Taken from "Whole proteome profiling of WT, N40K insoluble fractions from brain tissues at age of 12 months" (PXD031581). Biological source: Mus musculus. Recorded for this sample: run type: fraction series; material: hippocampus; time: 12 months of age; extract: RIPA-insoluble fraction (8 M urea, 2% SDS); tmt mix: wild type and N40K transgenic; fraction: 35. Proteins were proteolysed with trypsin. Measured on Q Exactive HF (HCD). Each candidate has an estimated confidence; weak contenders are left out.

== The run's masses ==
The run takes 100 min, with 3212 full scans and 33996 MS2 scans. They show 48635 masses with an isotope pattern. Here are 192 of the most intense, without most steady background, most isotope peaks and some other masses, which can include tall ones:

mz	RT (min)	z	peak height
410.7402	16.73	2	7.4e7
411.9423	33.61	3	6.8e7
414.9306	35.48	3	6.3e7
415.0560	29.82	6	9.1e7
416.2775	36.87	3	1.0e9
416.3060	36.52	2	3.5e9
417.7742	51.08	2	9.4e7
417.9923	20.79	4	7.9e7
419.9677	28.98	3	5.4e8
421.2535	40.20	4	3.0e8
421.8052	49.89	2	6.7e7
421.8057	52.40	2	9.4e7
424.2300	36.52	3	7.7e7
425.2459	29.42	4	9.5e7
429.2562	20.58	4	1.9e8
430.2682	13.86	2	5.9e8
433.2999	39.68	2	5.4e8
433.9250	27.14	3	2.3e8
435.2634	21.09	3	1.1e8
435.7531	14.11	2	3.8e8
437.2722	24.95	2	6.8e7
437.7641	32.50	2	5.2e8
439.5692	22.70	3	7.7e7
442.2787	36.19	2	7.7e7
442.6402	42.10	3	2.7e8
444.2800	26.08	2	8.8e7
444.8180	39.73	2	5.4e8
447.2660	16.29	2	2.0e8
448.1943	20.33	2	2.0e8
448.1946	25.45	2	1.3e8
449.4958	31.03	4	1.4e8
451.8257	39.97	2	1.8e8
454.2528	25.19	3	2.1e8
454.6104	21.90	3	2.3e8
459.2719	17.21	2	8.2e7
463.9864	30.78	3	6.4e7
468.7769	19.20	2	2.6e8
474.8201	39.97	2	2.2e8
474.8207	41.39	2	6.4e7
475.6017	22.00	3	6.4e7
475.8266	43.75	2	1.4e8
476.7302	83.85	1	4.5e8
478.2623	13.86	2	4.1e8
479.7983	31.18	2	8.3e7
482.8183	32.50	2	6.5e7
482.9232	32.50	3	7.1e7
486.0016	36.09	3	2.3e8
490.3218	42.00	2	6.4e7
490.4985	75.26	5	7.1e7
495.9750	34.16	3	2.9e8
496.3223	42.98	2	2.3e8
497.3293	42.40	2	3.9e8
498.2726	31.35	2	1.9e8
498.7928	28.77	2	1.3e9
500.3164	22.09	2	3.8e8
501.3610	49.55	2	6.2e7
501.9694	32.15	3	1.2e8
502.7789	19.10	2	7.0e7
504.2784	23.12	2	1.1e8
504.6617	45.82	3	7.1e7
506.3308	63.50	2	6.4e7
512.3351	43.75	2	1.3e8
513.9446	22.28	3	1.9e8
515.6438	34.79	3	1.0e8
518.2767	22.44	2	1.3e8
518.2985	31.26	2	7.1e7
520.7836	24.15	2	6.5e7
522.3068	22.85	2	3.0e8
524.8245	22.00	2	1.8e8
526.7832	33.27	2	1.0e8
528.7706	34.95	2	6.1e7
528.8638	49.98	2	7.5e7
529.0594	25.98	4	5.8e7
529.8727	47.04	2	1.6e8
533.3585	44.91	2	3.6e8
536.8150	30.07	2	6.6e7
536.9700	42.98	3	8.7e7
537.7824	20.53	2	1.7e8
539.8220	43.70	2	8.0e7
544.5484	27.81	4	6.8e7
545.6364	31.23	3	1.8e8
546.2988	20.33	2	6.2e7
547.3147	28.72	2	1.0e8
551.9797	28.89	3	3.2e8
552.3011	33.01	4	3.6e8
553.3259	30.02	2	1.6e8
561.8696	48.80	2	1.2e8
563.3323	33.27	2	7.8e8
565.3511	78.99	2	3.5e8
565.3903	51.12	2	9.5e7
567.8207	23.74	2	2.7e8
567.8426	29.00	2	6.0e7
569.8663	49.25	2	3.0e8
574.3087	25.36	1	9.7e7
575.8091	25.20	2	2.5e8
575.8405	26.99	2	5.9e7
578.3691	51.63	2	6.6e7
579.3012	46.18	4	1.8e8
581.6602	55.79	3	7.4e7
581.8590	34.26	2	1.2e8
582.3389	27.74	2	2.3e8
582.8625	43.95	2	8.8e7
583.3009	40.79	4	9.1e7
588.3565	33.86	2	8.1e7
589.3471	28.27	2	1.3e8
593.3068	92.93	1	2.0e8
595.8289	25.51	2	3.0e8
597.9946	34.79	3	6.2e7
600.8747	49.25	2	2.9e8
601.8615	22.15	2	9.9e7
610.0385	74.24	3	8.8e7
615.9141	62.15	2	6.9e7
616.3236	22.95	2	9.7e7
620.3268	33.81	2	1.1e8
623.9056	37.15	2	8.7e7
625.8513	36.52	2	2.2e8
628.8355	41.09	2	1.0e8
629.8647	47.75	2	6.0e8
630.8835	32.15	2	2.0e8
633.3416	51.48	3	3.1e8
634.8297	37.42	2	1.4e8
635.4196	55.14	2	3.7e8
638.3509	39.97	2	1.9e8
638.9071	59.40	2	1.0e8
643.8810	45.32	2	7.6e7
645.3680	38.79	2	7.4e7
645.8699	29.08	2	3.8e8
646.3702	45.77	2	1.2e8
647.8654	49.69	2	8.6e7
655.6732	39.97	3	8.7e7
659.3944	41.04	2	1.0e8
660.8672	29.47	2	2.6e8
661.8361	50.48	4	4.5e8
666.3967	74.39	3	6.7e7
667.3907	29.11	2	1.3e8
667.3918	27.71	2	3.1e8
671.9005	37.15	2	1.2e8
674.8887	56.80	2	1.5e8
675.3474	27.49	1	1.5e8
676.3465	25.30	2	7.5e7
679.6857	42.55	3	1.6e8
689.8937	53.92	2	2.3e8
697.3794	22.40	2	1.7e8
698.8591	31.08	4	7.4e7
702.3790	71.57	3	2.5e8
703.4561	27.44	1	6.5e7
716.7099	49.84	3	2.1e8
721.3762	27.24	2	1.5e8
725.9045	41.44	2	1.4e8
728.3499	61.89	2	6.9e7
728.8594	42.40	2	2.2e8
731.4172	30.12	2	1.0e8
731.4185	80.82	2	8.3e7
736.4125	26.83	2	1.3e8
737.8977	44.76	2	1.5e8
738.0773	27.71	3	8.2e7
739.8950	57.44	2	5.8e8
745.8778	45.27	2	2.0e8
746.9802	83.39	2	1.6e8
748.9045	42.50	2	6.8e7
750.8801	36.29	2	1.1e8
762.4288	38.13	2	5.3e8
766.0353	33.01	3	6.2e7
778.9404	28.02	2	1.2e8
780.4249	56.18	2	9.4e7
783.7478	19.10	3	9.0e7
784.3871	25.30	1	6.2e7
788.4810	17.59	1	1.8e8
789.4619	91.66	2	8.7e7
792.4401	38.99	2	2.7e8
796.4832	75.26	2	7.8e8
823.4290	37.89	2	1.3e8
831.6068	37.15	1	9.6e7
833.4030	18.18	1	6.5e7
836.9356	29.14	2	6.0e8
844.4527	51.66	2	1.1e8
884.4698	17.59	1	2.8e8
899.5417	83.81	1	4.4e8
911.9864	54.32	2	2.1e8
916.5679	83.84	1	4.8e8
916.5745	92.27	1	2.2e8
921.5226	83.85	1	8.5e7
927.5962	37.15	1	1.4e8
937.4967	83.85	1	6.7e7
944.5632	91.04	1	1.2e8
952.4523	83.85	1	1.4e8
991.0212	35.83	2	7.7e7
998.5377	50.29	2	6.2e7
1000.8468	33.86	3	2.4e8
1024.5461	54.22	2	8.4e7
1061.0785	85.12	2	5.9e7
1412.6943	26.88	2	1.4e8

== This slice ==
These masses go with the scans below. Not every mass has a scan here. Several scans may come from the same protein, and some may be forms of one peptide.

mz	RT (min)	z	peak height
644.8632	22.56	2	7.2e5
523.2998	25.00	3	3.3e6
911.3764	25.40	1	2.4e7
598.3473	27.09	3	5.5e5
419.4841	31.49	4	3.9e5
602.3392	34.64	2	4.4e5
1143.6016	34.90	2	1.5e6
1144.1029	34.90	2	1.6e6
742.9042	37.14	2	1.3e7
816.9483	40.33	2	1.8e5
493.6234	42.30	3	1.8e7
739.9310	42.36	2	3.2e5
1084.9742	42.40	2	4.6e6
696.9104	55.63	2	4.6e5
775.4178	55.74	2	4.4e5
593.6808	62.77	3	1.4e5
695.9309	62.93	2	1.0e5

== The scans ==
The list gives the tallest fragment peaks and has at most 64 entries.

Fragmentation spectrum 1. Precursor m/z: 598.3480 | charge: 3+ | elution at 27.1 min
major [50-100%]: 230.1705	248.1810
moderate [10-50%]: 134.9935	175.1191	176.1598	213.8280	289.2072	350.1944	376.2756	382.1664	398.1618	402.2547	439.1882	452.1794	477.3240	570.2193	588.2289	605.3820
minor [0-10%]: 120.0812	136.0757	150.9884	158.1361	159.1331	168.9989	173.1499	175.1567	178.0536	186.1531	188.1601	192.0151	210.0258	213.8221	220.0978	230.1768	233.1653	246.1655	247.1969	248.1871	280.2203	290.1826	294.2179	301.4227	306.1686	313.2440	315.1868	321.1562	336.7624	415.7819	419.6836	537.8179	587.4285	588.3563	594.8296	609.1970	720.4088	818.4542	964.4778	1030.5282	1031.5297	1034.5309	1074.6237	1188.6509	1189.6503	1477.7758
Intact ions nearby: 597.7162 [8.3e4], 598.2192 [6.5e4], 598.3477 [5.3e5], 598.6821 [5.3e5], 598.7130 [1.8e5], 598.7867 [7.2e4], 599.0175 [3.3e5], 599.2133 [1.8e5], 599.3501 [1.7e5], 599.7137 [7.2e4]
Best hit: (+229.16)-K(+229.16)LEEDDQTK(+229.16) 90%
Source protein: YEATS domain-containing protein 4 (Yeats4, Q9CR11)
Peak annotations:
230.1705 → tag ion
294.2179 → b1²⁺
376.2756 → y1
477.3240 → y2
587.4285 → b1
588.3563 → y3-NH3
594.8296 → b6²⁺
605.3820 → y3
720.4088 → y4
964.4778 → y6
1188.6509 → b6

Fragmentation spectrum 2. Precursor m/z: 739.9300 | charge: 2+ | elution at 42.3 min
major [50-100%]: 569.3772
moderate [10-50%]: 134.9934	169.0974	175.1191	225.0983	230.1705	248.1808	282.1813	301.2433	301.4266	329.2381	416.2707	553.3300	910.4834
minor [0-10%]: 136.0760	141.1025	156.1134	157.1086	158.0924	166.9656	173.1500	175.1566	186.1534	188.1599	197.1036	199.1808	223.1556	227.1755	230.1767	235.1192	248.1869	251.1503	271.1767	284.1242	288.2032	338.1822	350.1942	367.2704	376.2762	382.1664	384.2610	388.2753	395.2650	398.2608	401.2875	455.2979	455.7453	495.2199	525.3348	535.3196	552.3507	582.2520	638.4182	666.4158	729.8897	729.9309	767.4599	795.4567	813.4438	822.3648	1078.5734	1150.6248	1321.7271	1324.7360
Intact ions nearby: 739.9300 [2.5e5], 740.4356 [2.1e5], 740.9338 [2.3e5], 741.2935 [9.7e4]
Best hit: (+229.16)-VSHIEDPALIR 99%
Source protein: NADH dehydrogenase [ubiquinone] 1 beta subcomplex subunit 4 (Ndufb4, Q9CQC7)
Peak annotations:
141.1025 → internal PA-CO
157.1086 → y1-H2O
158.0924 → y1-NH3
169.0974 → internal PA
175.1191 → y1
197.1036 → internal SH-CO
199.1808 → internal LI-CO
223.1556 → internal HI-CO
225.0983 → internal SH
227.1755 → internal LI
230.1705 → tag ion
251.1503 → internal HI
271.1767 → y2-NH3
282.1813 → internal PAL
284.1242 → internal DPA
288.2032 → y2
301.2433 → a1
329.2381 → b1
338.1822 → internal SHI
384.2610 → y3-NH3
388.2753 → a2
395.2650 → internal PALI
398.2608 → b2-H2O
401.2875 → y3
416.2707 → b2
455.2979 → y4-NH3
455.7453 → b6²⁺
495.2199 → internal HIED
525.3348 → a3
535.3196 → b3-H2O
552.3507 → y5-NH3
553.3300 → b3
569.3772 → y5
638.4182 → a4
666.4158 → b4
767.4599 → a5
795.4567 → b5
813.4438 → y7
910.4834 → b6
1078.5734 → b8
1150.6248 → y10

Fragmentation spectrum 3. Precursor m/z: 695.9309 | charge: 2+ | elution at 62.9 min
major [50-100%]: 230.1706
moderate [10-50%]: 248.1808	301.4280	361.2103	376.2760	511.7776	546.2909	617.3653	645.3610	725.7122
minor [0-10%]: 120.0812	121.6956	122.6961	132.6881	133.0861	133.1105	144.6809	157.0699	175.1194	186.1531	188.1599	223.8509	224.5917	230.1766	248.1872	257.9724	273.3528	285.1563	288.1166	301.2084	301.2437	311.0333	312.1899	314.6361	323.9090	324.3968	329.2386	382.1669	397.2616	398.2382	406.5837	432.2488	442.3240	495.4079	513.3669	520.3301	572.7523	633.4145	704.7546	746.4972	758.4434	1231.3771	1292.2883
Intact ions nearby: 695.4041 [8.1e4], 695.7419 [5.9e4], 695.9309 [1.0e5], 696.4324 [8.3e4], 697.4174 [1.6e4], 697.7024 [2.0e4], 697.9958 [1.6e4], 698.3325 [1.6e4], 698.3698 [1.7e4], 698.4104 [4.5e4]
Best hit: (+229.16)-MANVILGSK(+229.16) 99%
Source protein: Spatacsin (Spg11, Q3UHA3)
Peak annotations:
230.1706 → tag ion
285.1563 → internal ANV
361.2103 → b1
376.2760 → y1
398.2382 → internal ANVI
432.2488 → b2
520.3301 → y3
546.2909 → b3
617.3653 → a4
633.4145 → y4
645.3610 → b4
746.4972 → y5
758.4434 → b5

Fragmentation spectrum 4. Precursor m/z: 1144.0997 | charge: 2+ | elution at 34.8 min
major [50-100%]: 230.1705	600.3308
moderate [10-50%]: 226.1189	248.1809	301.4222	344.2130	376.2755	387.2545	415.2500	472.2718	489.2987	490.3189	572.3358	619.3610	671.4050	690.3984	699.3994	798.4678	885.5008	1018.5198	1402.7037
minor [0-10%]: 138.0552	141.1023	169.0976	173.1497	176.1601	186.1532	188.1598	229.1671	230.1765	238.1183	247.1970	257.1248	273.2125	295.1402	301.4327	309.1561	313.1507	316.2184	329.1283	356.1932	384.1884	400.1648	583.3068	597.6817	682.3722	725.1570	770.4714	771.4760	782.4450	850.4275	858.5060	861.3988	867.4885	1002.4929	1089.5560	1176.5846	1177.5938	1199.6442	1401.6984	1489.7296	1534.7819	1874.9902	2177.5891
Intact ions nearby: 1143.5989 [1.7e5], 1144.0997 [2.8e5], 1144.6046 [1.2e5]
Best hit: (+229.16)-NAGQVVSPQSAPAC(+57.02)AENK(+229.16) isolated at M+1 80%; alternatively (+229.16)-NAGQVVSPQ(+0.98)SAPAC(+57.02)AENK(+229.16) 10%
A deamidated peptide is hard to tell from a heavier isotope of the unmodified one.
Source protein: Sodium-driven chloride bicarbonate exchanger (Slc4a10, Q5DTL9)
Peak annotations, taking the likeliest candidate:
141.1023 → internal AP-CO
169.0976 → internal AP
226.1189 → internal PQ
230.1705 → tag ion
257.1248 → internal AGQ
295.1402 → internal SPQ-H2O
313.1507 → internal SPQ
316.2184 → a1
329.1283 → internal PAC(+57.02)
344.2130 → b1
356.1932 → internal AGQV
376.2755 → y1
384.1884 → internal PQSA
387.2545 → a2
400.1648 → internal APAC(+57.02)
415.2500 → b2
472.2718 → b3
490.3189 → y2
572.3358 → a4
583.3068 → b4-NH3
600.3308 → b4
619.3610 → y3
671.4050 → a5
682.3722 → b5-NH3
690.3984 → y4
699.3994 → b5
770.4714 → a6
771.4760 → a6+i
798.4678 → b6
850.4275 → y5
867.4885 → b7-H2O
885.5008 → b7
1018.5198 → y7
1089.5560 → y8
1176.5846 → y9
1177.5938 → y9+i
1401.6984 → y11
1402.7037 → y11+i

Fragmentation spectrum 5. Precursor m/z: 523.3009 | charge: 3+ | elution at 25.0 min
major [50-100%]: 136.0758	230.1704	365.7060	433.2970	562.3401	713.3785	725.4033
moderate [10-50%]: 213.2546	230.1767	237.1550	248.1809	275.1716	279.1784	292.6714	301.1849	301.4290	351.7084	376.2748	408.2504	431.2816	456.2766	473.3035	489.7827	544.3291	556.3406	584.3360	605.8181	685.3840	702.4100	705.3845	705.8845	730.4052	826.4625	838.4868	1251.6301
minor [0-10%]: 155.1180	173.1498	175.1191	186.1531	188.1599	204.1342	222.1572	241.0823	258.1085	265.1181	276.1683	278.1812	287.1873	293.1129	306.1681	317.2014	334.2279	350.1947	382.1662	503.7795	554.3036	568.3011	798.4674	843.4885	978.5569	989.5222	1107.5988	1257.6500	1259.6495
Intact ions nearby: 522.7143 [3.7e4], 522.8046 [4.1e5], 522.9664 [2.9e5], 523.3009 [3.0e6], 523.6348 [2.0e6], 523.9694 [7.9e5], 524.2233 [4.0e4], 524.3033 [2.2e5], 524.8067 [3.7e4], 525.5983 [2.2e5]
Best hit: (+229.16)-SRQEIYEGK(+229.16) 99%
Source protein: Centrosomal protein POC5 (Poc5, Q9DBS8)
Peak annotations:
136.0758 → imm(Y)
230.1704 → tag ion
237.1550 → b2²⁺
258.1085 → internal QE
265.1181 → internal YE-CO
292.6714 → b3-NH3²⁺
293.1129 → internal YE
301.1849 → b3²⁺
317.2014 → b1
365.7060 → b4²⁺
376.2748 → y1
433.2970 → y2
456.2766 → b2-NH3
473.3035 → b2
503.7795 → b6²⁺
544.3291 → y3-H2O
562.3401 → y3
568.3011 → b7²⁺
584.3360 → b3-NH3
702.4100 → a4
713.3785 → b4-NH3
725.4033 → y4
730.4052 → b4
826.4625 → b5-NH3
838.4868 → y5
843.4885 → b5
989.5222 → b6-NH3

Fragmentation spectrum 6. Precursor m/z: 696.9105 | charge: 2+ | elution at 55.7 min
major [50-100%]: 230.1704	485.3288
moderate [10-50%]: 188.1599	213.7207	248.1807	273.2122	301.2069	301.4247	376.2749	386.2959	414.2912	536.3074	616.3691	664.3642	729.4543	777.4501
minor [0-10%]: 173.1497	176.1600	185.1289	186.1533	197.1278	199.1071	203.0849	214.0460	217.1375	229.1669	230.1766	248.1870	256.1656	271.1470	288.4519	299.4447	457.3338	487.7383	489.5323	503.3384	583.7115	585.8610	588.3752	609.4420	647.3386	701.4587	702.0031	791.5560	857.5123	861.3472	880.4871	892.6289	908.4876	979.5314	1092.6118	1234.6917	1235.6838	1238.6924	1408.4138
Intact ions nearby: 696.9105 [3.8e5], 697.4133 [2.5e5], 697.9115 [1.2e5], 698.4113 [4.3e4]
Best hit: (+229.16)-ALAMIQC(+57.02)K(+229.16) 99%
Source protein: V-type proton ATPase subunit H (Atp6v1h, Q8BVE3)
Peak annotations:
185.1289 → internal LA
203.0849 → internal AM
230.1704 → tag ion
273.2122 → a1
301.2069 → b1
376.2749 → y1
386.2959 → a2
414.2912 → b2
457.3338 → a3
485.3288 → b3
536.3074 → y2
588.3752 → a4
616.3691 → b4
647.3386 → y3-NH3
664.3642 → y3
701.4587 → a5
729.4543 → b5
777.4501 → y4
857.5123 → b6
908.4876 → y5
979.5314 → y6
1092.6118 → y7

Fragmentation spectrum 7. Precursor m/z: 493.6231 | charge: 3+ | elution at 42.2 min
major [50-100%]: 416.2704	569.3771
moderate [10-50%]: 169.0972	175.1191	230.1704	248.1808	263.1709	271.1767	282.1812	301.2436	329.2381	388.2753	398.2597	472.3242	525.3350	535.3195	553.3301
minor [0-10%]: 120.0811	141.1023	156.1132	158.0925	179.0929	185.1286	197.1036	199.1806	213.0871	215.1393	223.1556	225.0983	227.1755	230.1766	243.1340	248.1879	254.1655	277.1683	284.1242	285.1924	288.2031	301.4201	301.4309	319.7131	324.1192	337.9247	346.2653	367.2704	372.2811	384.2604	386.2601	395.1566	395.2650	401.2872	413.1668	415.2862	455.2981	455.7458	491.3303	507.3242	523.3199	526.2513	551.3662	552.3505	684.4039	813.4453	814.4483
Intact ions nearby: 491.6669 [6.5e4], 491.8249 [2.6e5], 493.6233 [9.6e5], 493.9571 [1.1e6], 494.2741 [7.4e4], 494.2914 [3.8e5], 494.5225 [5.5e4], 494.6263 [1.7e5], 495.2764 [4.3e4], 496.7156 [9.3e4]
The same neutral mass as scan 2, at another charge and at about the same time. The peaks in common include scan 2's b2, b3, b6²⁺, y1, y2, y3, y5 and y7.
Best hit: (+229.16)-VSHIEDPALIR 99%
Source protein: NADH dehydrogenase [ubiquinone] 1 beta subcomplex subunit 4 (Ndufb4, Q9CQC7)
Peak annotations:
141.1023 → internal PA-CO
158.0925 → y1-NH3
169.0972 → internal PA
175.1191 → y1
185.1286 → internal AL
197.1036 → internal SH-CO
199.1806 → internal LI-CO
213.0871 → internal DP
215.1393 → internal IE-CO
225.0983 → internal SH
227.1755 → internal LI
230.1704 → tag ion
243.1340 → internal IE
271.1767 → y2-NH3
277.1683 → b3²⁺
282.1812 → internal PAL
284.1242 → internal DPA
285.1924 → y5²⁺
288.2031 → y2
301.2436 → a1
329.2381 → b1
384.2604 → y3-NH3
388.2753 → a2
395.2650 → internal PALI
398.2597 → b2-H2O
401.2872 → y3
413.1668 → internal EDPA
416.2704 → b2
455.2981 → y4-NH3
455.7458 → b6²⁺
472.3242 → y4
525.3350 → a3
535.3195 → b3-H2O
552.3505 → y5-NH3
553.3301 → b3
569.3771 → y5
684.4039 → y6
813.4453 → y7

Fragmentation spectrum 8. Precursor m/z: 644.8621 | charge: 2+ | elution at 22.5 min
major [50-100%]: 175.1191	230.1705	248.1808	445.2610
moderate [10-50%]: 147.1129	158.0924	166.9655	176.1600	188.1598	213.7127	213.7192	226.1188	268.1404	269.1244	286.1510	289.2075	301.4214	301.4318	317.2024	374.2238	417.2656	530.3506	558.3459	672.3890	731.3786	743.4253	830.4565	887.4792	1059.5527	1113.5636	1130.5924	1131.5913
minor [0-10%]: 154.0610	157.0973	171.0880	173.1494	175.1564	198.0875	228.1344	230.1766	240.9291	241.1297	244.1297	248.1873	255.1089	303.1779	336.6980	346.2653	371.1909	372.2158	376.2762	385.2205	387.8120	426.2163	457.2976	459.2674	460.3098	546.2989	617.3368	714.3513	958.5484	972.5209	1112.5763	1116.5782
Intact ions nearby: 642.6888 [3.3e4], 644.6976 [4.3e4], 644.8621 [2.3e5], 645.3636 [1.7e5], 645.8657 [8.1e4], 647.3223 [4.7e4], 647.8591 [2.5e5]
Best hit: (+229.16)-SGAINASGVQR 99%
Source protein: Zinc finger CCCH domain-containing protein 3 (Zc3h3, Q8CHP0)
Peak annotations:
157.0973 → internal GV
158.0924 → y1-NH3
175.1191 → y1
226.1188 → internal SGV-H2O
228.1344 → internal IN
230.1705 → tag ion
244.1297 → internal SGV
286.1510 → y2-NH3
289.2075 → a1
303.1779 → y2
317.2024 → b1
374.2238 → b2
385.2205 → y3-NH3
417.2656 → a3
445.2610 → b3
459.2674 → y4
530.3506 → a4
546.2989 → y5
558.3459 → b4
617.3368 → y6
672.3890 → b5
714.3513 → y7-NH3
731.3786 → y7
743.4253 → b6
830.4565 → b7
887.4792 → b8
972.5209 → y10

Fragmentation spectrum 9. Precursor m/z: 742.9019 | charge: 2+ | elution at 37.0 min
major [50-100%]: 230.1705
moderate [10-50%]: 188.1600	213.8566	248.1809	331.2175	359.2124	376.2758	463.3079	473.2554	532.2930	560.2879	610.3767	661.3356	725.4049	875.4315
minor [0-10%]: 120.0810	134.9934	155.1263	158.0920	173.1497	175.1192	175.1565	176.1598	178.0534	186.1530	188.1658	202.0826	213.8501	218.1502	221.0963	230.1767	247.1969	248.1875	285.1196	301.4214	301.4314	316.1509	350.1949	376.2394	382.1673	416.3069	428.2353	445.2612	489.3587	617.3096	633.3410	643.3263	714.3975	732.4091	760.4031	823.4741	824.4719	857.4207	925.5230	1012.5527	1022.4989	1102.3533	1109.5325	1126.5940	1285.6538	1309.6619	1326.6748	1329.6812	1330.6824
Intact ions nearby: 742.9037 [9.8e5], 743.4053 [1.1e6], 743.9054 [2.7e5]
Best hit: (+229.16)-ENSTVDFSK(+229.16) 99%
Source protein: Sodium-driven chloride bicarbonate exchanger (Slc4a10, Q5DTL9) (or a close relative)
Peak annotations:
120.0810 → imm(F)
202.0826 → internal NS
230.1705 → tag ion
316.1509 → internal TVD
331.2175 → a1
359.2124 → b1
376.2758 → y1
445.2612 → a2
463.3079 → y2
473.2554 → b2
532.2930 → a3
560.2879 → b3
610.3767 → y3
633.3410 → a4
643.3263 → b4-H2O
661.3356 → b4
725.4049 → y4
732.4091 → a5
760.4031 → b5
824.4719 → y5
857.4207 → b6-H2O
875.4315 → b6
925.5230 → y6
1012.5527 → y7
1022.4989 → b7
1109.5325 → b8
1126.5940 → y8

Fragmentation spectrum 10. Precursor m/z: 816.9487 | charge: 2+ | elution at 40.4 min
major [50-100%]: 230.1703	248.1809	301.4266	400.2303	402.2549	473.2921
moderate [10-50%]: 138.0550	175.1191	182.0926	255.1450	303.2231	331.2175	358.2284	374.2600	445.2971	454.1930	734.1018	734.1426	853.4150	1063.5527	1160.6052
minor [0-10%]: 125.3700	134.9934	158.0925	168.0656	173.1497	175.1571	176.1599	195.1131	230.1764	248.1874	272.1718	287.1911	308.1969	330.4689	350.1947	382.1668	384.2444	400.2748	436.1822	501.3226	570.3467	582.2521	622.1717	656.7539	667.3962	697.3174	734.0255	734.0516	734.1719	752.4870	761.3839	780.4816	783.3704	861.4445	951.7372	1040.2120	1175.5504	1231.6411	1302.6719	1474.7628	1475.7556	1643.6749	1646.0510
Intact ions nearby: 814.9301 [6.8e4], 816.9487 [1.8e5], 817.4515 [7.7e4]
Best hit: (+229.16)-TAAPPIPGPSDGAPR 99%
Source protein: Zinc finger CCCH domain-containing protein 3 (Zc3h3, Q8CHP0)
Peak annotations:
158.0925 → y1-NH3
175.1191 → y1
195.1131 → internal PP
230.1703 → tag ion
255.1450 → y2-NH3
272.1718 → y2
303.2231 → a1
308.1969 → internal PPI
331.2175 → b1
374.2600 → a2
384.2444 → b2-H2O
400.2303 → y4
402.2549 → b2
445.2971 → a3
454.1930 → internal PGPSD
473.2921 → b3
570.3467 → b4
667.3962 → b5
752.4870 → a6
780.4816 → b6
853.4150 → y9
1063.5527 → y11
1160.6052 → y12
1231.6411 → y13
1302.6719 → y14

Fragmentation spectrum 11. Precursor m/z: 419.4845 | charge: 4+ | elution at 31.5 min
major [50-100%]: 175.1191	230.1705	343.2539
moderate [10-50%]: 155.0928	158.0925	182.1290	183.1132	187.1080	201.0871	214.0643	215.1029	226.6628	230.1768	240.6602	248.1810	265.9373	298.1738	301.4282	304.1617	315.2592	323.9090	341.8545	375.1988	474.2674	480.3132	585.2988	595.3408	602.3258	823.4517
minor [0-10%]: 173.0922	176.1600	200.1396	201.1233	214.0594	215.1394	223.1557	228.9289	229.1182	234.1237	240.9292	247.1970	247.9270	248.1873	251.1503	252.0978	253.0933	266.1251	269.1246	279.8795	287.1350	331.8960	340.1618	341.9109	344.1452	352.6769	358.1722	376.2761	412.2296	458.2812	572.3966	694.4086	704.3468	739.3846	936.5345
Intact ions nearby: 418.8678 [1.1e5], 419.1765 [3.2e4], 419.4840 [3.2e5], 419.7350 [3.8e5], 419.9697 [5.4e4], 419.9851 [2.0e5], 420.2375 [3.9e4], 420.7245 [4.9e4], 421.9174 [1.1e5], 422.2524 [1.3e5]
Best hit: (+229.16)-LHDVELHQVAER 99%
Source protein: Guanine nucleotide-binding protein subunit beta-5 (Gnb5, P62881)
Peak annotations:
158.0925 → y1-NH3
173.0922 → internal AE-CO
175.1191 → y1
187.1080 → internal DV-CO
201.0871 → internal AE
201.1233 → internal VE-CO
215.1029 → internal DV
223.1557 → internal LH-CO
229.1182 → internal VE
230.1705 → tag ion
240.6602 → b2²⁺
251.1503 → internal LH
253.0933 → internal HD
266.1251 → internal HQ
287.1350 → y2-NH3
298.1738 → b3²⁺
304.1617 → y2
315.2592 → a1
343.2539 → b1
344.1452 → internal DVE
358.1722 → y3-NH3
375.1988 → y3
412.2296 → b5²⁺
474.2674 → y4
480.3132 → b2
585.2988 → y5-NH3
595.3408 → b3
602.3258 → y5
694.4086 → b4
739.3846 → y6
823.4517 → b5
936.5345 → b6

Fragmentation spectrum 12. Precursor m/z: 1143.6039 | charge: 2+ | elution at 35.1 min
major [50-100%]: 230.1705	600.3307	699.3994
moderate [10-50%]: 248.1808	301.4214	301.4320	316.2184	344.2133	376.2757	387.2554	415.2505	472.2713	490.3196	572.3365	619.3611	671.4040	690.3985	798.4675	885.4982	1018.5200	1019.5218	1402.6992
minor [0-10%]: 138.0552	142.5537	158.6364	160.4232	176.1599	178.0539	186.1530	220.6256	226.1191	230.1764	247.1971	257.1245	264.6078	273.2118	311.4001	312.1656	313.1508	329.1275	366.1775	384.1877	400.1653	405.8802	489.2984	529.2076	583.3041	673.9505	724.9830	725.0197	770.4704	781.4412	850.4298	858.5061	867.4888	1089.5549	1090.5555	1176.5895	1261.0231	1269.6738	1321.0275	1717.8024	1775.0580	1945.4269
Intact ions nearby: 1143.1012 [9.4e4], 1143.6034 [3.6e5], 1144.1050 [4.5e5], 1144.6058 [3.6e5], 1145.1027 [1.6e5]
Best hit: (+229.16)-NAGQVVSPQSAPAC(+57.02)AENK(+229.16) 99%
Source protein: Sodium-driven chloride bicarbonate exchanger (Slc4a10, Q5DTL9)
Peak annotations:
226.1191 → internal PQ
230.1705 → tag ion
257.1245 → internal AGQ
313.1508 → internal SPQ
316.2184 → a1
329.1275 → internal PAC(+57.02)
344.2133 → b1
376.2757 → y1
384.1877 → internal PQSA
387.2554 → a2
400.1653 → internal APAC(+57.02)
415.2505 → b2
472.2713 → b3
490.3196 → y2
529.2076 → internal PAC(+57.02)AE
572.3365 → a4
583.3041 → b4-NH3
600.3307 → b4
619.3611 → y3
671.4040 → a5
690.3985 → y4
699.3994 → b5
770.4704 → a6
781.4412 → b6-NH3
798.4675 → b6
850.4298 → y5
867.4888 → b7-H2O
885.4982 → b7
1018.5200 → y7
1019.5218 → y7+i
1089.5549 → y8
1090.5555 → y8+i
1176.5895 → y9

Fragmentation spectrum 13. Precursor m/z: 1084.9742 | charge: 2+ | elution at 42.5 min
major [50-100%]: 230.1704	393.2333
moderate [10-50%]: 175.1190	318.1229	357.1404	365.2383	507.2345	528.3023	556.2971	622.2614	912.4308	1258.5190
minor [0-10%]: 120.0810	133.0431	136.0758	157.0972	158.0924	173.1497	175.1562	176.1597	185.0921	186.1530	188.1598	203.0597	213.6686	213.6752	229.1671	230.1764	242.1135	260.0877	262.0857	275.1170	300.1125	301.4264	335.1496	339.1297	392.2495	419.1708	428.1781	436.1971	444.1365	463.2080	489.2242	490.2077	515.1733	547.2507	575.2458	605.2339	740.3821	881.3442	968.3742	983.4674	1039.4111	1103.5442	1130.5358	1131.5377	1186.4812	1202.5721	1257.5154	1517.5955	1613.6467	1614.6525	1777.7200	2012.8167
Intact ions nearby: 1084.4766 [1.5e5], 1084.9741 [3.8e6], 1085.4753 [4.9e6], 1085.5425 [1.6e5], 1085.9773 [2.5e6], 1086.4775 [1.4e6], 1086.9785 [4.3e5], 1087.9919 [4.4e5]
Best hit: (+229.16)-YYPSGDAFASGSDDATC(+57.02)R 99%
Source protein: Guanine nucleotide-binding protein subunit beta-5 (Gnb5, P62881)
Peak annotations:
120.0810 → imm(F)
133.0431 → imm(C(cam))
136.0758 → imm(Y)
157.0972 → internal PS-CO
158.0924 → y1-NH3
175.1190 → y1
185.0921 → internal PS
230.1704 → tag ion
242.1135 → internal PSG
260.0877 → internal SGD
262.0857 → internal TC(+57.02)
318.1229 → y2-NH3
335.1496 → y2
357.1404 → internal PSGD
365.2383 → a1
393.2333 → b1
419.1708 → y3-NH3
428.1781 → internal PSGDA
436.1971 → y3
489.2242 → y4-H2O
490.2077 → y4-NH3
507.2345 → y4
528.3023 → a2
556.2971 → b2
575.2458 → internal PSGDAF
605.2339 → y5-NH3
622.2614 → y5
740.3821 → b4
881.3442 → y8
912.4308 → b6
968.3742 → y9
983.4674 → b7
1039.4111 → y10
1130.5358 → b8
1186.4812 → y11
1257.5154 → y12
1258.5190 → y12+i
1613.6467 → y16

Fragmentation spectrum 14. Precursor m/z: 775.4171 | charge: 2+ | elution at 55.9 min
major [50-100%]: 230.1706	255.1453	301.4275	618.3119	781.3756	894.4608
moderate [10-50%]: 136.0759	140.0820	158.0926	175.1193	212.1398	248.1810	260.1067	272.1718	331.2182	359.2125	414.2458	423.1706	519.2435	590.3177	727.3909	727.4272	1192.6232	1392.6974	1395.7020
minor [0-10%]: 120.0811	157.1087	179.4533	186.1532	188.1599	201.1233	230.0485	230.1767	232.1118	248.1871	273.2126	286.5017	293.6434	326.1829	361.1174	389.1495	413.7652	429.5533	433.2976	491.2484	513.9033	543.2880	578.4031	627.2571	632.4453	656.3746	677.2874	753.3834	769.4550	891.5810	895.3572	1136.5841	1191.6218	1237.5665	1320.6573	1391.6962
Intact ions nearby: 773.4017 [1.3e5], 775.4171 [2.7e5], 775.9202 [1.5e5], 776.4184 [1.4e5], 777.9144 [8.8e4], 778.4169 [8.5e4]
Best hit: (+229.16)-EC(+57.02)VYIIEAAPR 99%
Source protein: Neuropilin and tolloid-like protein 1 (Neto1, Q8R4I7)
Peak annotations:
136.0759 → imm(Y)
157.1087 → y1-H2O
158.0926 → y1-NH3
175.1193 → y1
230.1706 → tag ion
232.1118 → internal C(+57.02)V-CO
255.1453 → y2-NH3
260.1067 → internal C(+57.02)V
272.1718 → y2
326.1829 → y3-NH3
331.2182 → a1
359.2125 → b1
414.2458 → y4
423.1706 → internal C(+57.02)VY
491.2484 → a2
519.2435 → b2
543.2880 → y5
590.3177 → a3
618.3119 → b3
656.3746 → y6
753.3834 → a4
769.4550 → y7
781.3756 → b4
894.4608 → b5
1136.5841 → b7
1191.6218 → y10
1192.6232 → y10+i

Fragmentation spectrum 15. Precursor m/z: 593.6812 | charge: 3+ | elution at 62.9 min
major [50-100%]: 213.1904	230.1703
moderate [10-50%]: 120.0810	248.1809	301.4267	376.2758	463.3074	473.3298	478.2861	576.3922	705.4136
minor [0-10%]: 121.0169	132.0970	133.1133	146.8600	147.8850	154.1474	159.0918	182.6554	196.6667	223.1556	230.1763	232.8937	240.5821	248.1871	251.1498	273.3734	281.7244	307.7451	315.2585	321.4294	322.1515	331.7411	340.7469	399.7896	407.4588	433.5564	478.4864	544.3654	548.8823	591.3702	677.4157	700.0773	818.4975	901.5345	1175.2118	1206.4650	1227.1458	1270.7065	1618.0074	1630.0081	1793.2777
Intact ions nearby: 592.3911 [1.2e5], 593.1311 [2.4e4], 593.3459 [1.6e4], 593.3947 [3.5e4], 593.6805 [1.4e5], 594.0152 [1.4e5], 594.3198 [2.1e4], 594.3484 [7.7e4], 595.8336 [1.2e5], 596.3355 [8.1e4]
Best hit: (+229.16)-TFINLM(+15.99)THISK(+229.16) 99%
Source protein: V-type proton ATPase subunit H (Atp6v1h, Q8BVE3)
Peak annotations:
120.0810 → imm(F)
230.1703 → tag ion
376.2758 → y1
463.3074 → y2
478.2861 → b2
576.3922 → y3
591.3702 → b3
677.4157 → a4
705.4136 → b4
818.4975 → b5
901.5345 → b6-CH4SO

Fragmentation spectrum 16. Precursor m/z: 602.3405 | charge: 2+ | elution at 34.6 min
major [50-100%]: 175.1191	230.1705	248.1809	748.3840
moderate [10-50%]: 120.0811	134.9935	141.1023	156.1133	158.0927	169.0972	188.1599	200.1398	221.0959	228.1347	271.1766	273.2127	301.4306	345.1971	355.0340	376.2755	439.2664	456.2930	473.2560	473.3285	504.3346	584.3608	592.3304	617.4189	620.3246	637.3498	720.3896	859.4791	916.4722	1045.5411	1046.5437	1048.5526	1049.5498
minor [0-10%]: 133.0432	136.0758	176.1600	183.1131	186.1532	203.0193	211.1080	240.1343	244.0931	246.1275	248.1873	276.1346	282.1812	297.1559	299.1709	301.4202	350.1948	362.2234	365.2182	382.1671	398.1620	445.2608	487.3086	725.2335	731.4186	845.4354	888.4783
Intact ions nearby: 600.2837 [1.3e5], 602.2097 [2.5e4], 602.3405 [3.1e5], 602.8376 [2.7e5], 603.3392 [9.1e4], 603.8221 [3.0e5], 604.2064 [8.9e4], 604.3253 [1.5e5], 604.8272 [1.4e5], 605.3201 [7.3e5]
Best hit: (+229.16)-DQFQPAIR 99%
Source protein: Receptor-type tyrosine-protein phosphatase T (Ptprt, Q99M80)
Peak annotations:
120.0811 → imm(F)
141.1023 → internal PA-CO
158.0927 → y1-NH3
169.0972 → internal PA
175.1191 → y1
230.1705 → tag ion
271.1766 → y2-NH3
276.1346 → internal QF
282.1812 → internal PAI
297.1559 → internal QPA
345.1971 → b1
439.2664 → y4-NH3
445.2608 → a2
456.2930 → y4
473.2560 → b2
592.3304 → a3
620.3246 → b3
720.3896 → a4
731.4186 → y6
748.3840 → b4
845.4354 → b5
859.4791 → y7
888.4783 → a6
916.4722 → b6

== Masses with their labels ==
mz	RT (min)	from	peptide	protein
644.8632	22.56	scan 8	(+229.16)-SGAINASGVQR	Zc3h3
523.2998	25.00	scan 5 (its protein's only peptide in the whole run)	(+229.16)-SRQEIYEGK(+229.16)	Poc5 (rests on one peptide)
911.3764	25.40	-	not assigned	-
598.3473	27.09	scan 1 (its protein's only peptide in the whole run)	(+229.16)-K(+229.16)LEEDDQTK(+229.16)	Yeats4 (rests on one peptide)
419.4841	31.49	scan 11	(+229.16)-LHDVELHQVAER	Gnb5
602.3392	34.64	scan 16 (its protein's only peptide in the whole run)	(+229.16)-DQFQPAIR	Ptprt (rests on one peptide)
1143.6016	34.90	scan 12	(+229.16)-NAGQVVSPQSAPAC(+57.02)AENK(+229.16)	Slc4a10
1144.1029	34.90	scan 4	(+229.16)-NAGQVVSPQSAPAC(+57.02)AENK(+229.16) isolated at M+1 (uncertain)	Slc4a10
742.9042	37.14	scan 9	(+229.16)-ENSTVDFSK(+229.16)	Slc4a10 (or a close relative)
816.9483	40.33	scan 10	(+229.16)-TAAPPIPGPSDGAPR	Zc3h3
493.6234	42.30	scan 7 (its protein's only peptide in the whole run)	(+229.16)-VSHIEDPALIR	Ndufb4 (rests on one peptide)
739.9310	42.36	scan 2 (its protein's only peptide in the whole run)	(+229.16)-VSHIEDPALIR	Ndufb4 (rests on one peptide)
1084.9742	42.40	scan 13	(+229.16)-YYPSGDAFASGSDDATC(+57.02)R	Gnb5
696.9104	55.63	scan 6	(+229.16)-ALAMIQC(+57.02)K(+229.16)	Atp6v1h
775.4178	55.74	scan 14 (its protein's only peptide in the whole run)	(+229.16)-EC(+57.02)VYIIEAAPR	Neto1 (rests on one peptide)
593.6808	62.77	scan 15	(+229.16)-TFINLM(+15.99)THISK(+229.16)	Atp6v1h
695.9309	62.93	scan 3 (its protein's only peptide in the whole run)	(+229.16)-MANVILGSK(+229.16)	Spg11 (rests on one peptide)

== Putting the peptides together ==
- Scans 4, 9 and 12: 2 peptides of Sodium-driven chloride bicarbonate exchanger (Slc4a10, Q5DTL9). These scans cover residues 255-272 and 278-286 of its 1118 residues. 1 of the peptides could also come from a close relative.
- Scans 6 and 15: 2 peptides of V-type proton ATPase subunit H (Atp6v1h, Q8BVE3). These scans cover residues 76-86 and 306-313 of its 483 residues.
- Scans 8 and 10: 2 peptides of Zinc finger CCCH domain-containing protein 3 (Zc3h3, Q8CHP0). These scans cover residues 133-143 and 802-816 of its 950 residues.
- Scans 11 and 13: 2 peptides of Guanine nucleotide-binding protein subunit beta-5 (Gnb5, P62881). These scans cover residues 75-86 and 289-306 of its 395 residues.